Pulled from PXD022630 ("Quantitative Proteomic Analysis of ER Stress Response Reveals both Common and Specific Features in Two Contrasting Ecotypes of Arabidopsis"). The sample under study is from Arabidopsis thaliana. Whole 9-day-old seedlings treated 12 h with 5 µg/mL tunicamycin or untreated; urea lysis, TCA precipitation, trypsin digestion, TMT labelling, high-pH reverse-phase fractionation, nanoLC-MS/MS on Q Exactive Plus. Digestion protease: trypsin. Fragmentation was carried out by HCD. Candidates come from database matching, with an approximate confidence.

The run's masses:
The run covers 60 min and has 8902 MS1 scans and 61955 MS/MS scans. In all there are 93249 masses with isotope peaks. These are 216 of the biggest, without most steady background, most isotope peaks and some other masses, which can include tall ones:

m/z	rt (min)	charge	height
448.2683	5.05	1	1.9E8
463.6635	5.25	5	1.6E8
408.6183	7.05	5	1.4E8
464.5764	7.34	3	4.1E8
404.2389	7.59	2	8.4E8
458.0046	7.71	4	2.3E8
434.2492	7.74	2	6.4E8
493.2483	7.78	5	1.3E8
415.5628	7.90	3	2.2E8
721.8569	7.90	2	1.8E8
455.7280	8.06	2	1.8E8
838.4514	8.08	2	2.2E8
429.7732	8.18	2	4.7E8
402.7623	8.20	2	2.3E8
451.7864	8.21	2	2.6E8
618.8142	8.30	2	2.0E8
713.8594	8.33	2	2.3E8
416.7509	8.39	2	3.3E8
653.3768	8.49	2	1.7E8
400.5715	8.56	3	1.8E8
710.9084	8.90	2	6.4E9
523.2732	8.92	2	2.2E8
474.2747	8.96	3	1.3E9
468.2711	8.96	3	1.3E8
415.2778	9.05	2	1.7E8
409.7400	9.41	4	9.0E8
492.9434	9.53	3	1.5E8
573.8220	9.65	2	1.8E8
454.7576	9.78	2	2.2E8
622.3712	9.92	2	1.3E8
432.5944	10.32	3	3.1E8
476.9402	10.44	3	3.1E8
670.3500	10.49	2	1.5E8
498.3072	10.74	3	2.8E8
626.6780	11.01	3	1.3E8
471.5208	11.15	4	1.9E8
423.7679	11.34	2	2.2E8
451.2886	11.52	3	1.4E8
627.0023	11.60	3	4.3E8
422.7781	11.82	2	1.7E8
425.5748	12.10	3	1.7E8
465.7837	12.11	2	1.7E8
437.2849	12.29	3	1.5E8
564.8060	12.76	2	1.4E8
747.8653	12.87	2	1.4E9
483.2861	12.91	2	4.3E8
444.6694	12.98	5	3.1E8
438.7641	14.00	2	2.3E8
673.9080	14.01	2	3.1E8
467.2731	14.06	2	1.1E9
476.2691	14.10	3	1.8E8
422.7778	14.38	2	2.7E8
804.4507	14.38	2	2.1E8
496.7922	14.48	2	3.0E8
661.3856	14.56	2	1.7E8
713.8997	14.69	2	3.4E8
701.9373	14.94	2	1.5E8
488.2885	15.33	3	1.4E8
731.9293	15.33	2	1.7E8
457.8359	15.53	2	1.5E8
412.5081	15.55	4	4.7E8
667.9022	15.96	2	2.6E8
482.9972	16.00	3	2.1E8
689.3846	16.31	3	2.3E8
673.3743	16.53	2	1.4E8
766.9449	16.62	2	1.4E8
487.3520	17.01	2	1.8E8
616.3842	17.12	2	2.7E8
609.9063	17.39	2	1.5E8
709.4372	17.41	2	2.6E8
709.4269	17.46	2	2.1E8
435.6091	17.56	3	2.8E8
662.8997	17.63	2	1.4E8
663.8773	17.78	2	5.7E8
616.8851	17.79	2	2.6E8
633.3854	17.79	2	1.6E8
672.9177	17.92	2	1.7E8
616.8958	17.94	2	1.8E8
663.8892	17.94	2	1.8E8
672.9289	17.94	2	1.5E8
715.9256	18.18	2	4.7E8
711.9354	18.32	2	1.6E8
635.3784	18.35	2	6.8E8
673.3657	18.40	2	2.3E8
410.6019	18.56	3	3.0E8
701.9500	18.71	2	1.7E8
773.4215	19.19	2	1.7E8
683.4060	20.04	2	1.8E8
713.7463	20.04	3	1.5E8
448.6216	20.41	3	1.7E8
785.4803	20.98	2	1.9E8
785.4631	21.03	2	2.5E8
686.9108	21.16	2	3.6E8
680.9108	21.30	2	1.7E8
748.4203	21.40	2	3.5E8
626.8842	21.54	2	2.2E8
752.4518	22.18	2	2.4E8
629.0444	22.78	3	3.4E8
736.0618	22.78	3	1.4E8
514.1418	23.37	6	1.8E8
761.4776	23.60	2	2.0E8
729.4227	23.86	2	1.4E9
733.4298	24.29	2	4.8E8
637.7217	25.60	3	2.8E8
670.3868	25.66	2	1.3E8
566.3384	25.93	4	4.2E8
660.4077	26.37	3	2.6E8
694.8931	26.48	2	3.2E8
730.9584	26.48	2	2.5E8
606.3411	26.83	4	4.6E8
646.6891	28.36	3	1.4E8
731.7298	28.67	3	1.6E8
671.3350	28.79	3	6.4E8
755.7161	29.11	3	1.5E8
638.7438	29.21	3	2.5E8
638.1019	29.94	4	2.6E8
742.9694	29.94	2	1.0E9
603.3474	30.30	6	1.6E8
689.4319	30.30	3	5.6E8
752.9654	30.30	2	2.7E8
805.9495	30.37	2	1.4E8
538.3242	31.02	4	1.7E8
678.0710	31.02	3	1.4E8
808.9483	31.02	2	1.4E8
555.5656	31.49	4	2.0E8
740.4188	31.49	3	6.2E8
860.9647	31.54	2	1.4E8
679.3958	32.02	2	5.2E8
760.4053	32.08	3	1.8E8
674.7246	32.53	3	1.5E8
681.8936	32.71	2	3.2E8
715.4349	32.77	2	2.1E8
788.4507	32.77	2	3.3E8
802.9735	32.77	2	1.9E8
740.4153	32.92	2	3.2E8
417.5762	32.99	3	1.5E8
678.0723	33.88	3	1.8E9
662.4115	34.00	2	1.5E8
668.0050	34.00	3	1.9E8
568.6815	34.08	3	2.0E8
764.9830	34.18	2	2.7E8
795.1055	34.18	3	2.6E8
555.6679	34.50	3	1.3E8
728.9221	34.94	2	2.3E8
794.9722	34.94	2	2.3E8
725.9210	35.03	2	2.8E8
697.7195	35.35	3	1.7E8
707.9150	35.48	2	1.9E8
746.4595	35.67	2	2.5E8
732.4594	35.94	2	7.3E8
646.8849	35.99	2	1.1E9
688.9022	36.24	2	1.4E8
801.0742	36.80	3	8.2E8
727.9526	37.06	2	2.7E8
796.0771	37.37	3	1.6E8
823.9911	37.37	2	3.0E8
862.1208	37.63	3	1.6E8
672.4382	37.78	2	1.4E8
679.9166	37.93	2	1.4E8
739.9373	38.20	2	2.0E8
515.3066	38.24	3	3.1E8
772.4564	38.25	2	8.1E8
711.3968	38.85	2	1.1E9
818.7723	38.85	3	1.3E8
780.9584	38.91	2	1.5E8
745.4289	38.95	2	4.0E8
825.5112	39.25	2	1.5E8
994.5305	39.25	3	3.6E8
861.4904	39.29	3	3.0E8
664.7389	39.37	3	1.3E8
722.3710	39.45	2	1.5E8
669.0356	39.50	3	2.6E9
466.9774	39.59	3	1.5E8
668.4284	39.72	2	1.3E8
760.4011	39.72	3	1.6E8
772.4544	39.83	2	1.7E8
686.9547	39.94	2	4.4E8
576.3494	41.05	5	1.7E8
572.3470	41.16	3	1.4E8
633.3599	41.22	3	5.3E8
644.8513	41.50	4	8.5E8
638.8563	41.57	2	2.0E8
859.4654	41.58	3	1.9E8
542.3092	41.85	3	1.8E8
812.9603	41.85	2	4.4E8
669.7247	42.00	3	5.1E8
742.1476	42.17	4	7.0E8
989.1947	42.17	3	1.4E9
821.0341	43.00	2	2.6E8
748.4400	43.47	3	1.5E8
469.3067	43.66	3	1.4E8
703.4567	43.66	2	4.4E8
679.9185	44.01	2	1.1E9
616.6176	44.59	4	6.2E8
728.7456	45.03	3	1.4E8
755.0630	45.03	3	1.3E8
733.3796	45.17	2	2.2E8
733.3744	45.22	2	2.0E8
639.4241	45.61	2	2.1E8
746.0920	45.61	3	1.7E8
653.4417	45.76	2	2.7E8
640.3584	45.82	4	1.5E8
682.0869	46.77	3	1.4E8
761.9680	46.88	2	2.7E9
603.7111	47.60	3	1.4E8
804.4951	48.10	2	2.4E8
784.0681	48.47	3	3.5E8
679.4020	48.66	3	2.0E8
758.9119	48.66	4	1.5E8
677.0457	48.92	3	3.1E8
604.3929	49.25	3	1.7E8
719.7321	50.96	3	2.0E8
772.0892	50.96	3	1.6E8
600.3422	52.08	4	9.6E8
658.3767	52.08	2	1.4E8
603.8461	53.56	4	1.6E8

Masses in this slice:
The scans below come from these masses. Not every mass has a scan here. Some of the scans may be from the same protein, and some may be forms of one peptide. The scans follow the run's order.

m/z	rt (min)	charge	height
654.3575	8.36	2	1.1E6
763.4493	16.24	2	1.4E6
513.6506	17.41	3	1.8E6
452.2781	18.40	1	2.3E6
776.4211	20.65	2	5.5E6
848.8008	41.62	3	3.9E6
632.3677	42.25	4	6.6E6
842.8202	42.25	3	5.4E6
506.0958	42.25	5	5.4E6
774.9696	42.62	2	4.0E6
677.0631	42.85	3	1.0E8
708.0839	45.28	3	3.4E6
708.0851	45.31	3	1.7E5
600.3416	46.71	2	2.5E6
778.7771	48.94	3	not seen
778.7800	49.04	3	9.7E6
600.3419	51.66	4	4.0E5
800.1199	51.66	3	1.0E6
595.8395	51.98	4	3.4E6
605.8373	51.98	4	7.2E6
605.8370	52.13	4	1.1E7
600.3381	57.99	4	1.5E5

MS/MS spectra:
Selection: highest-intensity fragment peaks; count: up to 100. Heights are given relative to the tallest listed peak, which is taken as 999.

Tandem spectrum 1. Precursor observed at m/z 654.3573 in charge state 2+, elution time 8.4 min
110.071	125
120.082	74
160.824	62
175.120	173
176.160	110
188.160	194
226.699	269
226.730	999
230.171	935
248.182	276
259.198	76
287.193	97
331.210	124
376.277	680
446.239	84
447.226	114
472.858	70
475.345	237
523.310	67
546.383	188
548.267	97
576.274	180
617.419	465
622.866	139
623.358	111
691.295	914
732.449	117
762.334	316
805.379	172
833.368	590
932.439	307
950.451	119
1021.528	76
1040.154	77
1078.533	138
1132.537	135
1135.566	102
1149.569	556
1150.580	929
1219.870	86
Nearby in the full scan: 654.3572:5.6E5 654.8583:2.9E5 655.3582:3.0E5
Assignment: [TMT6plex]-GC[Carbamidomethyl]EDAAVK[TMT6plex] (0.90)
Labelled peaks:
  230.171 cleaved tag
  691.295 b4
  376.277 y1
  833.368 b6
  617.419 y4
  762.334 b5
  932.439 b7
  475.345 y2
  546.383 y3
  576.274 b3
  805.379 a6
  732.449 y5
  447.226 b2
  287.193 b1
  548.267 a3
  1021.528 y7
  259.198 a1

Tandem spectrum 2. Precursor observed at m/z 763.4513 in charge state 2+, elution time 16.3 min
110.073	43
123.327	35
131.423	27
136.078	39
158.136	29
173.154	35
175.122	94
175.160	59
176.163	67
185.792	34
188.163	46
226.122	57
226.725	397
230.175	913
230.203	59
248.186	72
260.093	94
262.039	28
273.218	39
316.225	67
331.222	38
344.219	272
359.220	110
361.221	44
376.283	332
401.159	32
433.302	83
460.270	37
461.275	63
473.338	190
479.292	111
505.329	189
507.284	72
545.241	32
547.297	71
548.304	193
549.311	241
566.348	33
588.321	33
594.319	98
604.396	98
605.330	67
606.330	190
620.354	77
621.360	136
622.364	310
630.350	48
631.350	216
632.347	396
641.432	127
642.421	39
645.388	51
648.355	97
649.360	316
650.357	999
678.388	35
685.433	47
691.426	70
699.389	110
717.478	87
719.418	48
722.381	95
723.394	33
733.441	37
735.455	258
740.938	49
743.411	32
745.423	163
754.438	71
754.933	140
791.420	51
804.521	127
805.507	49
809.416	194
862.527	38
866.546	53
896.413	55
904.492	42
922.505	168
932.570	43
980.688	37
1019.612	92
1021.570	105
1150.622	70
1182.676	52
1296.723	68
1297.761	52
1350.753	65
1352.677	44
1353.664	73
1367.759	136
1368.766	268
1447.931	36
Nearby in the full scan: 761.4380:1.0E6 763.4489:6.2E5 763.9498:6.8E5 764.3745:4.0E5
Assignment: [TMT6plex]-NYSQSLVEK[TMT6plex] (0.99)
Labelled peaks:
  230.175 cleaved tag
  376.283 y1
  344.219 b1
  809.416 b5
  505.329 y2
  922.505 b6
  754.933 prec-17^2+
  804.521 y5
  479.292 a2
  1021.570 b7
  604.396 y3
  594.319 b3
  722.381 b4
  1019.612 y7
  717.478 y4
  507.284 b2
  754.438 prec-18^2+
  1150.622 b8
  316.225 a1
  1182.676 y8
  932.570 y6
  904.492 b6-18
  136.078 Imm-Y
  723.394 b4 M+1

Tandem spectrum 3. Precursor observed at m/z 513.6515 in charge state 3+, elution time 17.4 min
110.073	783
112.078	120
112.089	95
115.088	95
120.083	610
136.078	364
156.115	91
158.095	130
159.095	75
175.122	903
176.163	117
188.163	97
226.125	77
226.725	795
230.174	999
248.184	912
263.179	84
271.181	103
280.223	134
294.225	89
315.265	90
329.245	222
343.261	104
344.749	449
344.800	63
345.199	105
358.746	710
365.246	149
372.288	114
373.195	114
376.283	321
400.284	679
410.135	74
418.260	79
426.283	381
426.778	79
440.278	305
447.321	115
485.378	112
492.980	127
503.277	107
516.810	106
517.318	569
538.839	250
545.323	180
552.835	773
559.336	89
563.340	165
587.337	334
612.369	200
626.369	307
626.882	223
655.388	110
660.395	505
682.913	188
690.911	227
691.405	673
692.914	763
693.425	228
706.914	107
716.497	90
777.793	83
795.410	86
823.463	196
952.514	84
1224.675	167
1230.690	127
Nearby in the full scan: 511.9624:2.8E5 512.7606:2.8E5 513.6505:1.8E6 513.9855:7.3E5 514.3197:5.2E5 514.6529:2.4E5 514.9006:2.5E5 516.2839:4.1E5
Assignment: [TMT6plex]-K[TMT6plex]EYPGAFIR (0.99)
Labelled peaks:
  230.174 cleaved tag
  175.122 y1
  552.835 b6^2+
  358.746 b2^2+
  120.083 Imm-F
  517.318 b5^2+
  660.395 y6
  136.078 Imm-Y
  626.369 b7^2+
  440.278 b3^2+
  823.463 y7
  682.913 b8^2+
  563.340 y5
  158.095 y1-17
  373.195 internal PGAF
  271.181 y2-17
  112.089 Imm-R-17
  294.225 b1^2+
  952.514 y8
  418.260 y3-17
  226.125 internal PGA

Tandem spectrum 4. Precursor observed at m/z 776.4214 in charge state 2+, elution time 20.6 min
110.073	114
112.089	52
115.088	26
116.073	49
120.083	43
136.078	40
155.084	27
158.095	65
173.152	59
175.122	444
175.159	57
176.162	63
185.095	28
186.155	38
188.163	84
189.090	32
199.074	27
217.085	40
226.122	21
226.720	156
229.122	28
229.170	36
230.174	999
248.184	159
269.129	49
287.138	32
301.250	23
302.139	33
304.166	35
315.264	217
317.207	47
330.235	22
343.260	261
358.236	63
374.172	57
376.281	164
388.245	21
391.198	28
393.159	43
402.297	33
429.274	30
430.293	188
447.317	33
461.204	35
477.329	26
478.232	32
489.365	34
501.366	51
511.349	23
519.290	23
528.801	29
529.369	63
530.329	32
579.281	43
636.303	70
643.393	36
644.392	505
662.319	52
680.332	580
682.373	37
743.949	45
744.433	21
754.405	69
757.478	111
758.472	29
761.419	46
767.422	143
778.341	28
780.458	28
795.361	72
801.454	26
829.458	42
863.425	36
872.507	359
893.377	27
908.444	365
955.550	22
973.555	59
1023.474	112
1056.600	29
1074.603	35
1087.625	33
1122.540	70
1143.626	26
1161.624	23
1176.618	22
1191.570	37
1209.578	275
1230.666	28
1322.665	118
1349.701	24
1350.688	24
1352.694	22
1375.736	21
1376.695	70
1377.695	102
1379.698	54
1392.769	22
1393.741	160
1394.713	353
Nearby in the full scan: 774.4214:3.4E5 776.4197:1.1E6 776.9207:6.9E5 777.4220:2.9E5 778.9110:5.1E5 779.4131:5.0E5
Assignment: [TMT6plex]-LSVDIDTTSSER (0.99)
Labelled peaks:
  230.174 cleaved tag
  680.332 y6
  644.392 b4
  175.122 y1
  908.444 y8
  872.507 b6
  1209.578 y11
  343.260 b1
  315.264 a1
  430.293 b2
  1023.474 y9
  757.478 b5
  795.361 y7
  1122.540 y10
  158.095 y1-17
  973.555 b7
  374.172 y3-17
  112.089 Imm-R-17
  662.319 y6-18
  501.366 a3
  579.281 y5
  217.085 internal DT
  1191.570 y11-18
  1074.603 b8
  461.204 y4-17
  304.166 y2
  402.297 a2
  302.139 internal SVD
  287.138 y2-17
  478.232 y4
  189.090 internal TS
  1056.600 b8-18
  758.472 b5 M+1
  1230.666 b10-18
  229.122 internal DI
  391.198 y3
  199.074 internal DT-18
  1143.626 b9-18
  511.349 b3-18
  955.550 b7-18

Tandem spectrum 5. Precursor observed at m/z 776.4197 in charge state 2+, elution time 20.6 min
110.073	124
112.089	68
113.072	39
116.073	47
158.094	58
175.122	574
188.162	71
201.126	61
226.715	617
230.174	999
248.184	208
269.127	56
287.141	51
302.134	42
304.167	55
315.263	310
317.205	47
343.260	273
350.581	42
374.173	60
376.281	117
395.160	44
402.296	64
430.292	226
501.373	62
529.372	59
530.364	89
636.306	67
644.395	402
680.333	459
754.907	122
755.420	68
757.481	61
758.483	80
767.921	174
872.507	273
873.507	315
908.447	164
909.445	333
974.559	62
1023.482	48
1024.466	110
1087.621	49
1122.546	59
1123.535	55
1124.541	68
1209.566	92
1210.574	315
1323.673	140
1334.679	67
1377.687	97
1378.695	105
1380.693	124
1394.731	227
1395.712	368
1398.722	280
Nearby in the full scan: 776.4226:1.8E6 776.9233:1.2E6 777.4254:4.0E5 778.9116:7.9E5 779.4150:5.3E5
The same precursor as scan 4 and at about the same time. Shared peaks include scan 4's b6, y1, y2, y6, y8, y9, y10 and y11.
Assignment: [TMT6plex]-LSVDIDTTSSER (0.99)
Labelled peaks:
  230.174 cleaved tag
  175.122 y1
  680.333 y6
  644.395 b4
  315.263 a1
  872.507 b6
  343.260 b1
  430.292 b2
  908.447 y8
  1209.566 y11
  1124.541 y10 M+2
  112.089 Imm-R-17
  402.296 a2
  501.373 a3
  757.481 b5
  374.173 y3-17
  1122.546 y10
  158.094 y1-17
  304.167 y2
  1123.535 y10 M+1
  287.141 y2-17
  1023.482 y9
  302.134 internal SVD

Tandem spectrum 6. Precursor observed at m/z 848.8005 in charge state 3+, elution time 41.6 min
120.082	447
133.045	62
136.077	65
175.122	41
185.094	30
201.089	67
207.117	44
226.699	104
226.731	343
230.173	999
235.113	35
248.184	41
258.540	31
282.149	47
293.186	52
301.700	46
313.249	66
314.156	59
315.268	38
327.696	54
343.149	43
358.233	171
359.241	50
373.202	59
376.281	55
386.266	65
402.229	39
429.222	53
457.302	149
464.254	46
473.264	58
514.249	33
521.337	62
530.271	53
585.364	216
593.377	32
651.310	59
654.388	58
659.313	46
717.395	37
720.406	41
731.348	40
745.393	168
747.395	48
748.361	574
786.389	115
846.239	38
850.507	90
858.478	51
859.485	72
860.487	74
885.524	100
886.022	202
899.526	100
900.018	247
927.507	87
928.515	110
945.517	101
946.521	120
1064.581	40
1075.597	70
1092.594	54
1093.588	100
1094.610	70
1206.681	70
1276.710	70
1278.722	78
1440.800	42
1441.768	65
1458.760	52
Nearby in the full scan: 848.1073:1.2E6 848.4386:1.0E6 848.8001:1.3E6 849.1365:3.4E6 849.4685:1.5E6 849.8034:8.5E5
Assignment: [TMT6plex]-QVQC[Carbamidomethyl]ISFIAYK[TMT6plex]PPSFTEA (0.99)
Labelled peaks:
  230.173 cleaved tag
  748.361 y7
  120.082 Imm-F
  585.364 b3
  358.233 b1
  745.393 b4
  457.302 b2
  946.521 b6 M+1
  945.517 b6
  927.507 b6-18
  1276.710 b9
  201.089 y2-18
  136.077 Imm-Y
  133.045 Imm-C(cam)
  651.310 y6
  1092.594 b7
  429.222 internal PPSF
  530.271 internal PPSFT
  858.478 b5
  359.241 b1 M+1
  282.149 internal PPS
  659.313 internal PPSFTE
  1064.581 a7
  717.395 a4

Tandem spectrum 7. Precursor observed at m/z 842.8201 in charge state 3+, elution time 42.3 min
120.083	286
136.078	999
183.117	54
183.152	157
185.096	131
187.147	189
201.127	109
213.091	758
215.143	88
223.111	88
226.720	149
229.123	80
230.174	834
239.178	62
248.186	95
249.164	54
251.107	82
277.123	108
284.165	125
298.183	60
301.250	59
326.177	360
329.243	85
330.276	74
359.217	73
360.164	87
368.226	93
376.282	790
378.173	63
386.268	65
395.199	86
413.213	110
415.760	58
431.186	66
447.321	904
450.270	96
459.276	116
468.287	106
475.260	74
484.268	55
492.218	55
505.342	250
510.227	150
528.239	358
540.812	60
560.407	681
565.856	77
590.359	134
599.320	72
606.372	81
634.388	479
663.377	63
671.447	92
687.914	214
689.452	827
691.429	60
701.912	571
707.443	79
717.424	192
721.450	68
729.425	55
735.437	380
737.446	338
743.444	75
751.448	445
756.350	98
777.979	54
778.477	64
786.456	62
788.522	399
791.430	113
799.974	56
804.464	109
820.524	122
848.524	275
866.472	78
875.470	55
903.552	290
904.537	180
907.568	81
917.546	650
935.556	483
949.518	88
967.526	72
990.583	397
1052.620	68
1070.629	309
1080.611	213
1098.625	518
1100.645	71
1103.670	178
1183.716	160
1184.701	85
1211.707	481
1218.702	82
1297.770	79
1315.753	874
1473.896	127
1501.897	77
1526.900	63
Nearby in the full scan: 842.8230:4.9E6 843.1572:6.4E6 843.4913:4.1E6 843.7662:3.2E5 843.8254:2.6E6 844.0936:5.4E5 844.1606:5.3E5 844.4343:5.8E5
Assignment: K[TMT6plex]FETLSYLPDLSDVELAK[TMT6plex] (0.99)
Labelled peaks:
  136.078 Imm-Y
  447.321 y2
  1315.753 y10
  230.174 cleaved tag
  689.452 y4
  376.282 y1
  213.091 internal PD
  560.407 y3
  917.546 b6-18
  1098.625 b7
  935.556 b6
  1211.707 b8
  634.388 b3
  788.522 y5
  990.583 y7
  735.437 b4
  326.177 internal LPD
  528.239 internal PDLSD
  1070.629 a7
  903.552 y6
  120.083 Imm-F
  848.524 b5
  505.342 b2
  1080.611 b7-18
  717.424 b4-18
  187.147 internal TL-28
  1103.670 y8
  1183.716 a8
  185.096 internal PD-28
  820.524 a5
  459.276 b6-18^2+
  413.213 internal PDLS
  201.127 internal LS
  277.123 internal FE
  468.287 b6^2+
  368.226 b4^2+
  671.447 y4-18
  223.111 internal SY-28
  215.143 internal TL
  360.164 internal FET-18
  1184.701 a8 M+1
  251.107 internal SY
  1218.702 y9
  907.568 a6
  229.123 internal DL
  707.443 a4
  330.276 a1
  359.217 b4-18^2+
  431.186 internal DLSD
  378.173 internal FET
  540.812 b7-18^2+
  415.760 b5-18^2+
  183.117 internal LS-18

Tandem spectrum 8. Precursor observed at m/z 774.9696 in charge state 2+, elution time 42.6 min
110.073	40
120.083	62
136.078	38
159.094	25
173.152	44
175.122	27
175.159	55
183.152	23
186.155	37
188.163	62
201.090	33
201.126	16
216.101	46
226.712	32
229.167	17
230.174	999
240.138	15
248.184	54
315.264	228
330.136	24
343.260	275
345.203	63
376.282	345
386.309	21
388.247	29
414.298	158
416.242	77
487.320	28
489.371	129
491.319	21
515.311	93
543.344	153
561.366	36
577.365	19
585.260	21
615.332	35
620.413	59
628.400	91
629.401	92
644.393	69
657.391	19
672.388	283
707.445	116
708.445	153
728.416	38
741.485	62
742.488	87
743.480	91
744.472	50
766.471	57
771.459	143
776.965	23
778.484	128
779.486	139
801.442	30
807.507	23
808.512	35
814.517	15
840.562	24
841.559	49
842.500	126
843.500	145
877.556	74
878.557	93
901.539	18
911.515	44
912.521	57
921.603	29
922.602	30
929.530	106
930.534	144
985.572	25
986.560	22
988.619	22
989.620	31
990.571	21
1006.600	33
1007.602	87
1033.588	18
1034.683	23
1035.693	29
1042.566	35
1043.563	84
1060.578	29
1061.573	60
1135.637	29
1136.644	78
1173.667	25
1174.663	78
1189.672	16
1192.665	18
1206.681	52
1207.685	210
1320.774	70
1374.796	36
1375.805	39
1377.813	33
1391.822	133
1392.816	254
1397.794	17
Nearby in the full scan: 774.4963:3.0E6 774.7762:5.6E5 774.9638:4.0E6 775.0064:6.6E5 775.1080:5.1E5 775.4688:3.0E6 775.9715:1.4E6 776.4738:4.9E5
Assignment: [TMT6plex]-IAEEVASMLK[TMT6plex] (0.99)
Labelled peaks:
  230.174 cleaved tag
  376.282 y1
  672.388 b4
  343.260 b1
  315.264 a1
  414.298 b2
  543.344 b3
  771.459 b5
  489.371 y2
  778.484 y5
  842.500 b6
  707.445 y4
  929.530 b7
  877.556 y6
  644.393 a4
  620.413 y3
  1206.681 y9
  911.515 b7-18
  1042.566 b8-18
  1006.600 y7
  1135.637 y8
  1060.578 b8
  1173.667 b9
  330.136 internal AEE
  901.539 a7

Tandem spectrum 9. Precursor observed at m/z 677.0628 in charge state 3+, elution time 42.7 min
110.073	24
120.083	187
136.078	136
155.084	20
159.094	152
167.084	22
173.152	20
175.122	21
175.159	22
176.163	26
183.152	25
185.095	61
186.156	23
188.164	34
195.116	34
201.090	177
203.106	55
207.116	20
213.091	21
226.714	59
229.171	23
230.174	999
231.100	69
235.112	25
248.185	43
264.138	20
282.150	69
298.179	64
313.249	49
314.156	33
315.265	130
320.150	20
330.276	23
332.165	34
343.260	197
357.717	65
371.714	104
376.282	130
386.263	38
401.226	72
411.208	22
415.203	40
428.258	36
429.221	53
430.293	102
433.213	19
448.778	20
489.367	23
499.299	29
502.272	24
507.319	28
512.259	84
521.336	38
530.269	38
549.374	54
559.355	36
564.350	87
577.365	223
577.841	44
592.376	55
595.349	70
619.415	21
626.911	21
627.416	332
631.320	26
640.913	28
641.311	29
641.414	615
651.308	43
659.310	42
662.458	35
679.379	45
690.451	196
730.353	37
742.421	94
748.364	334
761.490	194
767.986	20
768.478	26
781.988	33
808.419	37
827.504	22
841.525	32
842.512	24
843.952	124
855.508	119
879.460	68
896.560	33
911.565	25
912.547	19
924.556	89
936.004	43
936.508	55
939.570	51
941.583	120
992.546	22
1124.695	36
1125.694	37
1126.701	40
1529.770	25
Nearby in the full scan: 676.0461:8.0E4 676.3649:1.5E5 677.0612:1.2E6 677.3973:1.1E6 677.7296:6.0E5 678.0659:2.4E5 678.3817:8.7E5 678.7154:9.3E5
Against scan 6, the neutral mass is about 515.21 Da lighter. Shared peaks include scan 6's y6 and y7. Shifted by that mass: that scan's b5 to 343.260 (b1 here), b6 to 430.293 (b2 here), b9 to 761.490 (b5 here).
Assignment: [TMT6plex]-ISFIAYK[TMT6plex]PPSFTEA (0.99)
Labelled peaks:
  230.174 cleaved tag
  641.414 b7^2+
  748.364 y7
  577.365 b3
  343.260 b1
  690.451 b4
  761.490 b5
  120.083 Imm-F
  201.090 y2-18
  136.078 Imm-Y
  315.265 a1
  430.293 b2
  924.556 b6
  282.150 internal PPS
  592.376 internal AYK[TMT6plex]
  549.374 a3
  429.221 internal PPSF
  651.308 y6
  659.310 internal PPSFTE
  530.269 internal PPSFT
  730.353 y7-18
  559.355 b3-18
  662.458 a4
  332.165 internal PSF
  781.988 b10^2+
  314.156 internal PSF-18
  896.560 a6
  320.150 y3
  264.138 internal PPS-18
  433.213 internal PSFT

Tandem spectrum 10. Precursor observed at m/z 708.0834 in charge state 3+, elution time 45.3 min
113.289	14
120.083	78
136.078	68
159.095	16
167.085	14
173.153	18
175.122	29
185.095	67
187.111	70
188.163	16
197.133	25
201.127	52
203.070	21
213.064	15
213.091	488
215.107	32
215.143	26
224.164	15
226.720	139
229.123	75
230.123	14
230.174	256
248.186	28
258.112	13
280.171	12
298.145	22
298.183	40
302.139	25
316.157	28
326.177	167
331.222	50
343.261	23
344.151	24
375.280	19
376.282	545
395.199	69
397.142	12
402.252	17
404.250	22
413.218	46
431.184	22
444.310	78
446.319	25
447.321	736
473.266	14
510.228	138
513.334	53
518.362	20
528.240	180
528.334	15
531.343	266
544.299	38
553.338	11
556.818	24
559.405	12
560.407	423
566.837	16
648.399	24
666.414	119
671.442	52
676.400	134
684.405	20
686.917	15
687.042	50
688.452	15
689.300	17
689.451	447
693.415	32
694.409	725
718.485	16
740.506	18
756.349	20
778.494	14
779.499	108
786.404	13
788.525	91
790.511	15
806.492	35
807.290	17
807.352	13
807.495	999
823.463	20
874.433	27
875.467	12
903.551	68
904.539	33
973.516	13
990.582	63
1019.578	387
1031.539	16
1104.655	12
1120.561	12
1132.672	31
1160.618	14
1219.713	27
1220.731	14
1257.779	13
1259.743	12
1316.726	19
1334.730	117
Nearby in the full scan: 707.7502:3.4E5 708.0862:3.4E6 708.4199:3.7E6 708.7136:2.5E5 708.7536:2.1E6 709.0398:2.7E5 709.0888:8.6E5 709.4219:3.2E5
Against scan 7, the neutral mass is about 404.21 Da lighter. The peaks in common include scan 7's y1, y2, y3, y4, y5, y6 and y7. Moved by the same mass: scan 7's b4 to 331.222 (b1 here), b5 to 444.310 (b2 here), b6 to 531.343 (b3 here), b7 to 694.409 (b4 here), b8 to 807.495 (b5 here).
Assignment: [TMT6plex]-TLSYLPDLSDVELAK[TMT6plex] (0.99)
Labelled peaks:
  807.495 b5
  447.321 y2
  694.409 b4
  376.282 y1
  213.091 internal PD
  689.451 y4
  560.407 y3
  1019.578 b7
  531.343 b3
  230.174 cleaved tag
  528.240 internal PDLSD
  326.177 internal LPD
  676.400 b4-18
  666.414 a4
  1334.730 b10
  779.499 a5
  788.525 y5
  444.310 b2
  229.123 internal DL
  187.111 internal DV-28
  136.078 Imm-Y
  903.551 y6
  185.095 internal PD-28
  990.582 y7
  513.334 b3-18
  201.127 internal LS
  671.442 y4-18
  331.222 b1
  904.539 y6 M+1
  215.107 internal DV
  1132.672 b8
  316.157 internal DLS
  302.139 internal SDV
  344.151 internal DVE
  298.145 internal DLS-18
  431.184 internal DLSD
  203.070 internal SD
  1316.726 b10-18
  224.164 y2^2+
  230.123 internal DL M+1
  1104.655 a8

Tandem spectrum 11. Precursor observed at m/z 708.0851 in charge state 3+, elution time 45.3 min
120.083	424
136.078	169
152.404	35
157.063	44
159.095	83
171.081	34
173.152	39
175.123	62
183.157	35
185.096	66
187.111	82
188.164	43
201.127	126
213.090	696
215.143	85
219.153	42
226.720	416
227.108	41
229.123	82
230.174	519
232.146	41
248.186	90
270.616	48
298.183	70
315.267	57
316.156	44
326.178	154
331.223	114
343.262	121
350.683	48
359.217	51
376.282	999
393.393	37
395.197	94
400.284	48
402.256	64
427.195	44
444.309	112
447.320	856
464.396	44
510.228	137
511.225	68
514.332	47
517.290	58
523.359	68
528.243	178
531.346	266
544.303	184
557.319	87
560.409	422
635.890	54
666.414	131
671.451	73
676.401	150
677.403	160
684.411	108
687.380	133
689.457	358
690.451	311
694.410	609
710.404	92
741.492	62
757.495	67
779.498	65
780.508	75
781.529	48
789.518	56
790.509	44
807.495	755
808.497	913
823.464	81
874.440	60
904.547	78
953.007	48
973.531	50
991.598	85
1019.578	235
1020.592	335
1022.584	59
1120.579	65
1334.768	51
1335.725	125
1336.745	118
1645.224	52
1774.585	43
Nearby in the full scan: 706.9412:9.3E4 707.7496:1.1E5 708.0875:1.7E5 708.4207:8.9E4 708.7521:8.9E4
The same precursor as scan 10 and at about the same time. Shared peaks include that scan's b3, b4, b5, b7, y1, y2, y3 and y4.
Assignment: [TMT6plex]-TLSYLPDLSDVELAK[TMT6plex] (0.99)
Labelled peaks:
  376.282 y1
  447.320 y2
  807.495 b5
  694.410 b4
  230.174 cleaved tag
  560.409 y3
  689.457 y4
  690.451 y4 M+1
  531.346 b3
  1019.578 b7
  528.243 internal PDLSD
  136.078 Imm-Y
  326.178 internal LPD
  676.401 b4-18
  666.414 a4
  331.223 b1
  444.309 b2
  904.547 b6
  779.498 a5
  316.156 internal DLS

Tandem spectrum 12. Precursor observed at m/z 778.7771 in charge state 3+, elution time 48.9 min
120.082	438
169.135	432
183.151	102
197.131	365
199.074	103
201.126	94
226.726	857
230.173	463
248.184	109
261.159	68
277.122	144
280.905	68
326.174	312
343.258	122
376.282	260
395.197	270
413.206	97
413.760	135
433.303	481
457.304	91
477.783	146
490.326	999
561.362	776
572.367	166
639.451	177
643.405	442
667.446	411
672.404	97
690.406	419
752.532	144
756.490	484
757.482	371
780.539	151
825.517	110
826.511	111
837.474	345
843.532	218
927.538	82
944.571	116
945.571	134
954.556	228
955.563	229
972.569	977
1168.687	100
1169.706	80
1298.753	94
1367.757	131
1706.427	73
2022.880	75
Assignment: [TMT6plex]-LTQALSEPVESLFEAGGK[TMT6plex] (0.99)
Labelled peaks:
  490.326 y3
  972.569 b7
  561.362 y4
  756.490 b5
  433.303 y2
  230.173 cleaved tag
  643.405 b4
  120.082 Imm-F
  169.135 internal PV-28
  690.406 y5
  757.482 b5 M+1
  197.131 internal PV
  837.474 y6
  326.174 internal EPV
  376.282 y1
  955.563 b7-18 M+1
  954.556 b7-18
  572.367 b3
  277.122 internal FE
  945.571 a7 M+1
  343.258 b1
  944.571 a7
  826.511 b6-18 M+1
  825.517 b6-18
  1168.687 b9
  413.206 internal SEPV
  201.126 internal LS
  1169.706 b9 M+1
  261.159 internal LF

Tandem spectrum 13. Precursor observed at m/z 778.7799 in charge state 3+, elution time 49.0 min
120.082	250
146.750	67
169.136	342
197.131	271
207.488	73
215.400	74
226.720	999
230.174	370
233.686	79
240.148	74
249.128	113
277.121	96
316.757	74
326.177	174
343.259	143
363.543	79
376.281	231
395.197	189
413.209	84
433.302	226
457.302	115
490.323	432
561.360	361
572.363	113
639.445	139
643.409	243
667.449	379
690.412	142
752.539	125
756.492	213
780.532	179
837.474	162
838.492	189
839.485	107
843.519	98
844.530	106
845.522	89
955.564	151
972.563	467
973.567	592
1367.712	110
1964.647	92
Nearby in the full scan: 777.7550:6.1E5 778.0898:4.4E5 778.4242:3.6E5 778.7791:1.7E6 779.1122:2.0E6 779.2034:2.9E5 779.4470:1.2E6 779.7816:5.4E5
Same precursor as scan 12 and at about the same time. Shared peaks include that scan's b5, b7, y1, y2, y3, y4, y5 and y6.
Assignment: [TMT6plex]-LTQALSEPVESLFEAGGK[TMT6plex] (0.99)
Labelled peaks:
  972.563 b7
  490.323 y3
  230.174 cleaved tag
  561.360 y4
  120.082 Imm-F
  643.409 b4
  376.281 y1
  433.302 y2
  756.492 b5
  326.177 internal EPV
  837.474 y6
  343.259 b1
  690.412 y5
  572.363 b3
  844.530 b6 M+1
  843.519 b6
  845.522 b6 M+2
  413.209 internal SEPV

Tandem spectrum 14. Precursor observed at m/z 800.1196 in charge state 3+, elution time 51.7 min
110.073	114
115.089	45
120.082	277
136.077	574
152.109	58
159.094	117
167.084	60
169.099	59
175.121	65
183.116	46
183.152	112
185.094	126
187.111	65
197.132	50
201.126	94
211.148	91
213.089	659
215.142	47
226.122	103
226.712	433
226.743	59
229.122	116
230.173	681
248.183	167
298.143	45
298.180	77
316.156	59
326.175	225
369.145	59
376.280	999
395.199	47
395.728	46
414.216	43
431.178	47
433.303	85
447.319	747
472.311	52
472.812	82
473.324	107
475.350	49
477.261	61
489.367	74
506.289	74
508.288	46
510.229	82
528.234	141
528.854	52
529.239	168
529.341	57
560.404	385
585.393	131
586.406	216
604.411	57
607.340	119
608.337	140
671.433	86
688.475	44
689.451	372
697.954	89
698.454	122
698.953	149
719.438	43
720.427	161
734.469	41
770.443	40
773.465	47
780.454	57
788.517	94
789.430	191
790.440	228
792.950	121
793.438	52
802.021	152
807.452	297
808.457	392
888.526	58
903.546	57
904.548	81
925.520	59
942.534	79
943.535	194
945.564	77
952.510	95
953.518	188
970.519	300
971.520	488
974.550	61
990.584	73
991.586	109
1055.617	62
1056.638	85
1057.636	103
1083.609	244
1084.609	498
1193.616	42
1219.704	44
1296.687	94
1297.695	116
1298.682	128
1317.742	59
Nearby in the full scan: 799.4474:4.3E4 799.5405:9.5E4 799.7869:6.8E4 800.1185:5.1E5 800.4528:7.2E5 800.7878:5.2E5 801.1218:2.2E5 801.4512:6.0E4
Relative to scan 7, the neutral mass is about 128.10 Da lighter. Shared peaks include scan 7's y1, y2, y3, y4, y5, y6 and y7. Shifted by that mass: scan 7's b3 to 506.289 (b2 here), b4 to 607.340 (b3 here), b5 to 720.427 (b4 here), b6 to 807.452 (b5 here), b7 to 970.519 (b6 here).
Assignment: [TMT6plex]-FETLSYLPDLSDVELAK[TMT6plex] (0.99)
Labelled peaks:
  376.280 y1
  447.319 y2
  230.173 cleaved tag
  136.077 Imm-Y
  560.404 y3
  689.451 y4
  970.519 b6
  807.452 b5
  120.082 Imm-F
  1083.609 b7
  326.175 internal LPD
  720.427 b4
  528.234 internal PDLSD
  607.340 b3
  952.510 b6-18
  788.517 y5
  671.433 y4-18
  942.534 a6
  506.289 b2
  990.584 y7
  1055.617 a7
  316.156 internal DLS
  903.546 y6
  431.178 internal DLSD
  298.143 internal DLS-18

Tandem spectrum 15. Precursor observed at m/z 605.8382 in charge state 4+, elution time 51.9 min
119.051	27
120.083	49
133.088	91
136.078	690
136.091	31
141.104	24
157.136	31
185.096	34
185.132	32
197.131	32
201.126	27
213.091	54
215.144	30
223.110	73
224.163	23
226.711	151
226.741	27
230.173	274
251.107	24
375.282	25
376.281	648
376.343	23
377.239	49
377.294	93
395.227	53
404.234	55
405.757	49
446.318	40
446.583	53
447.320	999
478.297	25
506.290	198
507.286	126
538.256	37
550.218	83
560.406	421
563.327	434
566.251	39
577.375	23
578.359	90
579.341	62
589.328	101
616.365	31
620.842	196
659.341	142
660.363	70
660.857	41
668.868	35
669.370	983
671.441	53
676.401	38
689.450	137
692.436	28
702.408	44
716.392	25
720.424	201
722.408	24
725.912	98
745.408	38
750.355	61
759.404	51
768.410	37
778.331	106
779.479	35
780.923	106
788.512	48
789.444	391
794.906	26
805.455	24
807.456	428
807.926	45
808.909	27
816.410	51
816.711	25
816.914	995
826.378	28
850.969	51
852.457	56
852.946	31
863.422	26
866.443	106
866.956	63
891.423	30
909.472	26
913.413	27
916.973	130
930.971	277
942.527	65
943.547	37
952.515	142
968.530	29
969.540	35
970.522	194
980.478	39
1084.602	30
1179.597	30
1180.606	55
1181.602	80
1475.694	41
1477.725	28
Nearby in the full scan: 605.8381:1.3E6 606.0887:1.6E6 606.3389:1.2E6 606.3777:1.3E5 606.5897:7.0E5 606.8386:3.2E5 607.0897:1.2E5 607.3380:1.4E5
Compared with scan 14, the neutral mass is about 21.99 Da heavier. The peaks in common include scan 14's b4, b5, b6, y1, y2, y3, y4 and y5.
Assignment: [TMT6plex]-FETLSYLPDLSDVELAK[TMT6plex] + a sodium ion in place of a proton (+21.982 Da) (site open) (0.90)
Labelled peaks:
  447.320 y2
  669.370 y10^2+
  136.078 Imm-Y
  376.281 y1
  807.456 b5
  560.406 y3
  789.444 b5-18
  230.173 cleaved tag
  720.424 b4
  506.290 b2
  620.842 y9^2+
  970.522 b6
  952.515 b6-18
  689.450 y4
  507.286 b2 M+1
  589.328 b3-18
  725.912 y11^2+
  550.218 internal PD[Cation:Na]LSD
  223.110 internal SY-28
  660.363 y10-18^2+
  942.527 a6
  579.341 a3
  671.441 y4-18
  850.969 y13^2+
  120.083 Imm-F
  788.512 y5
  702.408 b4-18
  660.857 y10-17^2+
  185.132 internal LA
  197.131 internal TL-18
  157.136 internal LA-28
  215.144 internal TL
  692.436 a4
  201.126 internal LS
  478.297 a2
  251.107 internal SY
  224.163 y2^2+

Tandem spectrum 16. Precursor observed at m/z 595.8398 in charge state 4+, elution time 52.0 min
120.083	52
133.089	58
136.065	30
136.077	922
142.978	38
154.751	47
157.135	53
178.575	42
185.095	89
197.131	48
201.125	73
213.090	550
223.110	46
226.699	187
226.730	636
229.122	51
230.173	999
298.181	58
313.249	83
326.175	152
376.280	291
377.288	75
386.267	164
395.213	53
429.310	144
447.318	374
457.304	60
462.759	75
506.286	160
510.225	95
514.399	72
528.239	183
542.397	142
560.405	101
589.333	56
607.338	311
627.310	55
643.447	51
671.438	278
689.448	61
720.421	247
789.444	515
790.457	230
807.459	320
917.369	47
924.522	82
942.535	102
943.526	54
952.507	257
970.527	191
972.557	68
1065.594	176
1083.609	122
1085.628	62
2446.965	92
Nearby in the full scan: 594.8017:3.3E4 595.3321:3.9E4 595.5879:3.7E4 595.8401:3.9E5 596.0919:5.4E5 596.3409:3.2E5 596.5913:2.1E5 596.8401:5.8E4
Assignment: [TMT6plex]-FETLSYLPDLS[Dehydrated]DVELAK[TMT6plex] (0.40); alternatively [TMT6plex]-FETLSYLPDLSD[Dehydrated]VELAK[TMT6plex] (0.30); alternatively [TMT6plex]-FETLSYLPD[Dehydrated]LSDVELAK[TMT6plex] (0.10); alternatively [TMT6plex]-FETLSYLPDLSDVE[Dehydrated]LAK[TMT6plex] (0.05)
These differ only in where the modification sits.
Labelled peaks (best match):
  230.173 cleaved tag
  136.077 Imm-Y
  213.090 internal PD
  789.444 b5-18
  447.318 y2
  807.459 b5
  607.338 b3
  376.280 y1
  671.438 y4-18
  952.507 b6-18
  720.421 b4
  790.457 b5-18 M+1
  970.527 b6
  1065.594 b7-18
  506.286 b2
  326.175 internal LPD
  429.310 y2-18
  542.397 y3-18
  1083.609 b7
  942.535 a6
  560.405 y3
  510.225 internal PDLS[Dehydrated]D
  185.095 internal PD-28
  377.288 y1 M+1
  201.125 internal LS
  972.557 y7
  689.448 y4
  589.333 b3-18
  943.526 a6 M+1
  120.083 Imm-F
  229.122 internal DL

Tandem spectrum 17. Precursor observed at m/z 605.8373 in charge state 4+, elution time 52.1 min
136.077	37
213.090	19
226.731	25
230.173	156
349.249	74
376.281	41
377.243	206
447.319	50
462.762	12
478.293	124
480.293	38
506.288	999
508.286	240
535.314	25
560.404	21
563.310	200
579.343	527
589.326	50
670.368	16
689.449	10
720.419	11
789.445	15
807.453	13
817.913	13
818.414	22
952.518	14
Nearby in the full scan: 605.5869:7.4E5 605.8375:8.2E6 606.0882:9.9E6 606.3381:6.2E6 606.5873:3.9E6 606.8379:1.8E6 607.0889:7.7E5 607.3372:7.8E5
Same precursor as scan 15 and at about the same time. A modification may sit on another residue here, which would move the fragments between the two sites. Recurring here: scan 15's b2, b4, b5, y1, y2, y3 and y4.
Assignment: [TMT6plex]-FETLSYLPDLSDVELAK[TMT6plex], carrying a sodium ion in place of a proton (+21.982 Da) at an undetermined site (0.90)
Labelled peaks:
  506.288 b2
  579.343 a3
  377.243 b1
  230.173 cleaved tag
  478.293 a2
  349.249 a1
  447.319 y2
  589.326 b3-18
  376.281 y1
  136.077 Imm-Y
  560.404 y3
  213.090 internal PD
  789.445 b5-18
  952.518 b6-18
  807.453 b5
  720.419 b4
  689.449 y4

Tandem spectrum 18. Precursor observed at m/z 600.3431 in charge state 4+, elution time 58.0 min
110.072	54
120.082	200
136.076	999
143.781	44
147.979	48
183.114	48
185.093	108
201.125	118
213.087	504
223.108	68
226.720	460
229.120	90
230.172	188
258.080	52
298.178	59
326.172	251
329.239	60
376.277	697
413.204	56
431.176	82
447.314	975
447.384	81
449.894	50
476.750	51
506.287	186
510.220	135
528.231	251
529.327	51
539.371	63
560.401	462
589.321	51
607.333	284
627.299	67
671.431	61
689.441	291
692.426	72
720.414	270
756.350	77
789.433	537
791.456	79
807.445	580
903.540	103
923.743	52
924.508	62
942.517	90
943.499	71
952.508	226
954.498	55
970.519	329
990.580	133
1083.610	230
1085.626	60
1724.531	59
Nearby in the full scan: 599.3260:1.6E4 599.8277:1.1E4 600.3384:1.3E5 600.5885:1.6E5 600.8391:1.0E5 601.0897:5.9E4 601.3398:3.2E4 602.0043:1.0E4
The same neutral mass as scan 14, in a different charge state, but 6 min later. Shared peaks include that scan's b6, b7, y1, y2, y3, y4, y6 and y7.
Assignment: [TMT6plex]-FETLSYLPDLSDVELAK[TMT6plex] (0.99)
Labelled peaks:
  136.076 Imm-Y
  447.314 y2
  376.277 y1
  807.445 b5
  789.433 b5-18
  213.087 internal PD
  560.401 y3
  970.519 b6
  689.441 y4
  607.333 b3
  720.414 b4
  326.172 internal LPD
  528.231 internal PDLSD
  1083.610 b7
  952.508 b6-18
  120.082 Imm-F
  230.172 cleaved tag
  506.287 b2
  990.580 y7
  201.125 internal LS
  185.093 internal PD-28
  903.540 y6
  942.517 a6
  229.120 internal DL
  431.176 internal DLSD
  692.426 a4
  627.299 internal PDLSDV
  671.431 y4-18
  1085.626 y8-18
  413.204 internal PDLS
  589.321 b3-18
  183.114 internal LS-18

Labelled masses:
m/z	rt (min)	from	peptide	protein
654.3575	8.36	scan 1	[TMT6plex]-GC[Carbamidomethyl]EDAAVK[TMT6plex]	At5g45160
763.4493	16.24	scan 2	[TMT6plex]-NYSQSLVEK[TMT6plex]	At5g45160
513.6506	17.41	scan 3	[TMT6plex]-K[TMT6plex]EYPGAFIR	RBCS-2B (or a close relative)
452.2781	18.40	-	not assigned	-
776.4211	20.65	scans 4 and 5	[TMT6plex]-LSVDIDTTSSER	Haloacid dehalogenase-like hydrolase (HAD) superfamily protein (A0A178UCH3)
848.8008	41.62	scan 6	[TMT6plex]-QVQC[Carbamidomethyl]ISFIAYK[TMT6plex]PPSFTEA	RBCS-2B (or a close relative)
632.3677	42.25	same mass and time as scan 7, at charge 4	K[TMT6plex]FETLSYLPDLSDVELAK[TMT6plex]	RBCS-2B (or a close relative)
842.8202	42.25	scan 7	K[TMT6plex]FETLSYLPDLSDVELAK[TMT6plex]	RBCS-2B (or a close relative)
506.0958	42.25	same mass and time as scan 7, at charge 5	K[TMT6plex]FETLSYLPDLSDVELAK[TMT6plex]	RBCS-2B (or a close relative)
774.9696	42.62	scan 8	[TMT6plex]-IAEEVASMLK[TMT6plex]	Haloacid dehalogenase-like hydrolase (HAD) superfamily protein (A0A178UCH3)
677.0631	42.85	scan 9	[TMT6plex]-ISFIAYK[TMT6plex]PPSFTEA	RBCS-2B (or a close relative)
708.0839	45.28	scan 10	[TMT6plex]-TLSYLPDLSDVELAK[TMT6plex]	RBCS-2B (or a close relative)
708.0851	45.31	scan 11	[TMT6plex]-TLSYLPDLSDVELAK[TMT6plex]	RBCS-2B (or a close relative)
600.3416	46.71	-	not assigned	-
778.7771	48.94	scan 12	[TMT6plex]-LTQALSEPVESLFEAGGK[TMT6plex]	At5g45160
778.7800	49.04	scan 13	[TMT6plex]-LTQALSEPVESLFEAGGK[TMT6plex]	At5g45160
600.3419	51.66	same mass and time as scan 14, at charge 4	[TMT6plex]-FETLSYLPDLSDVELAK[TMT6plex]	RBCS-2B (or a close relative)
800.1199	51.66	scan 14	[TMT6plex]-FETLSYLPDLSDVELAK[TMT6plex]	RBCS-2B (or a close relative)
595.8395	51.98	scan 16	[TMT6plex]-FETLSYLPDLS[Dehydrated]DVELAK[TMT6plex] (site uncertain)	RBCS-2B (or a close relative)
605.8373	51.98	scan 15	[TMT6plex]-FETLSYLPDLSDVELAK[TMT6plex] and a sodium ion in place of a proton (+21.982 Da), position not fixed by the fragments	RBCS-2B (or a close relative)
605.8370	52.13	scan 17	[TMT6plex]-FETLSYLPDLSDVELAK[TMT6plex] with a sodium ion in place of a proton (+21.982 Da) (unlocalised)	RBCS-2B (or a close relative)
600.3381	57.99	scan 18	[TMT6plex]-FETLSYLPDLSDVELAK[TMT6plex]	RBCS-2B (or a close relative)

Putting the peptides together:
- Scans 1, 2, 12 and 13: 3 peptides of Protein ROOT HAIR DEFECTIVE 3 homolog 2 (At5g45160, Q9FKE9). These scans cover residues 417-424, 464-481 and 525-533 of its 834 residues.
- Scans 3, 6, 7, 9, 10, 11, 14, 15, 16, 17 and 18: 6 peptides of Ribulose bisphosphate carboxylase small subunit 2B, chloroplastic (RBCS-2B, P10797). These scans cover residues 66-83, 147-155 and 164-181 of its 181 residues. Each could also come from a close relative.
- Scans 4, 5 and 8: 2 peptides of Haloacid dehalogenase-like hydrolase (HAD) superfamily protein (AXX17_At5g43410, A0A178UCH3). These scans cover residues 138-159 of its 240 residues.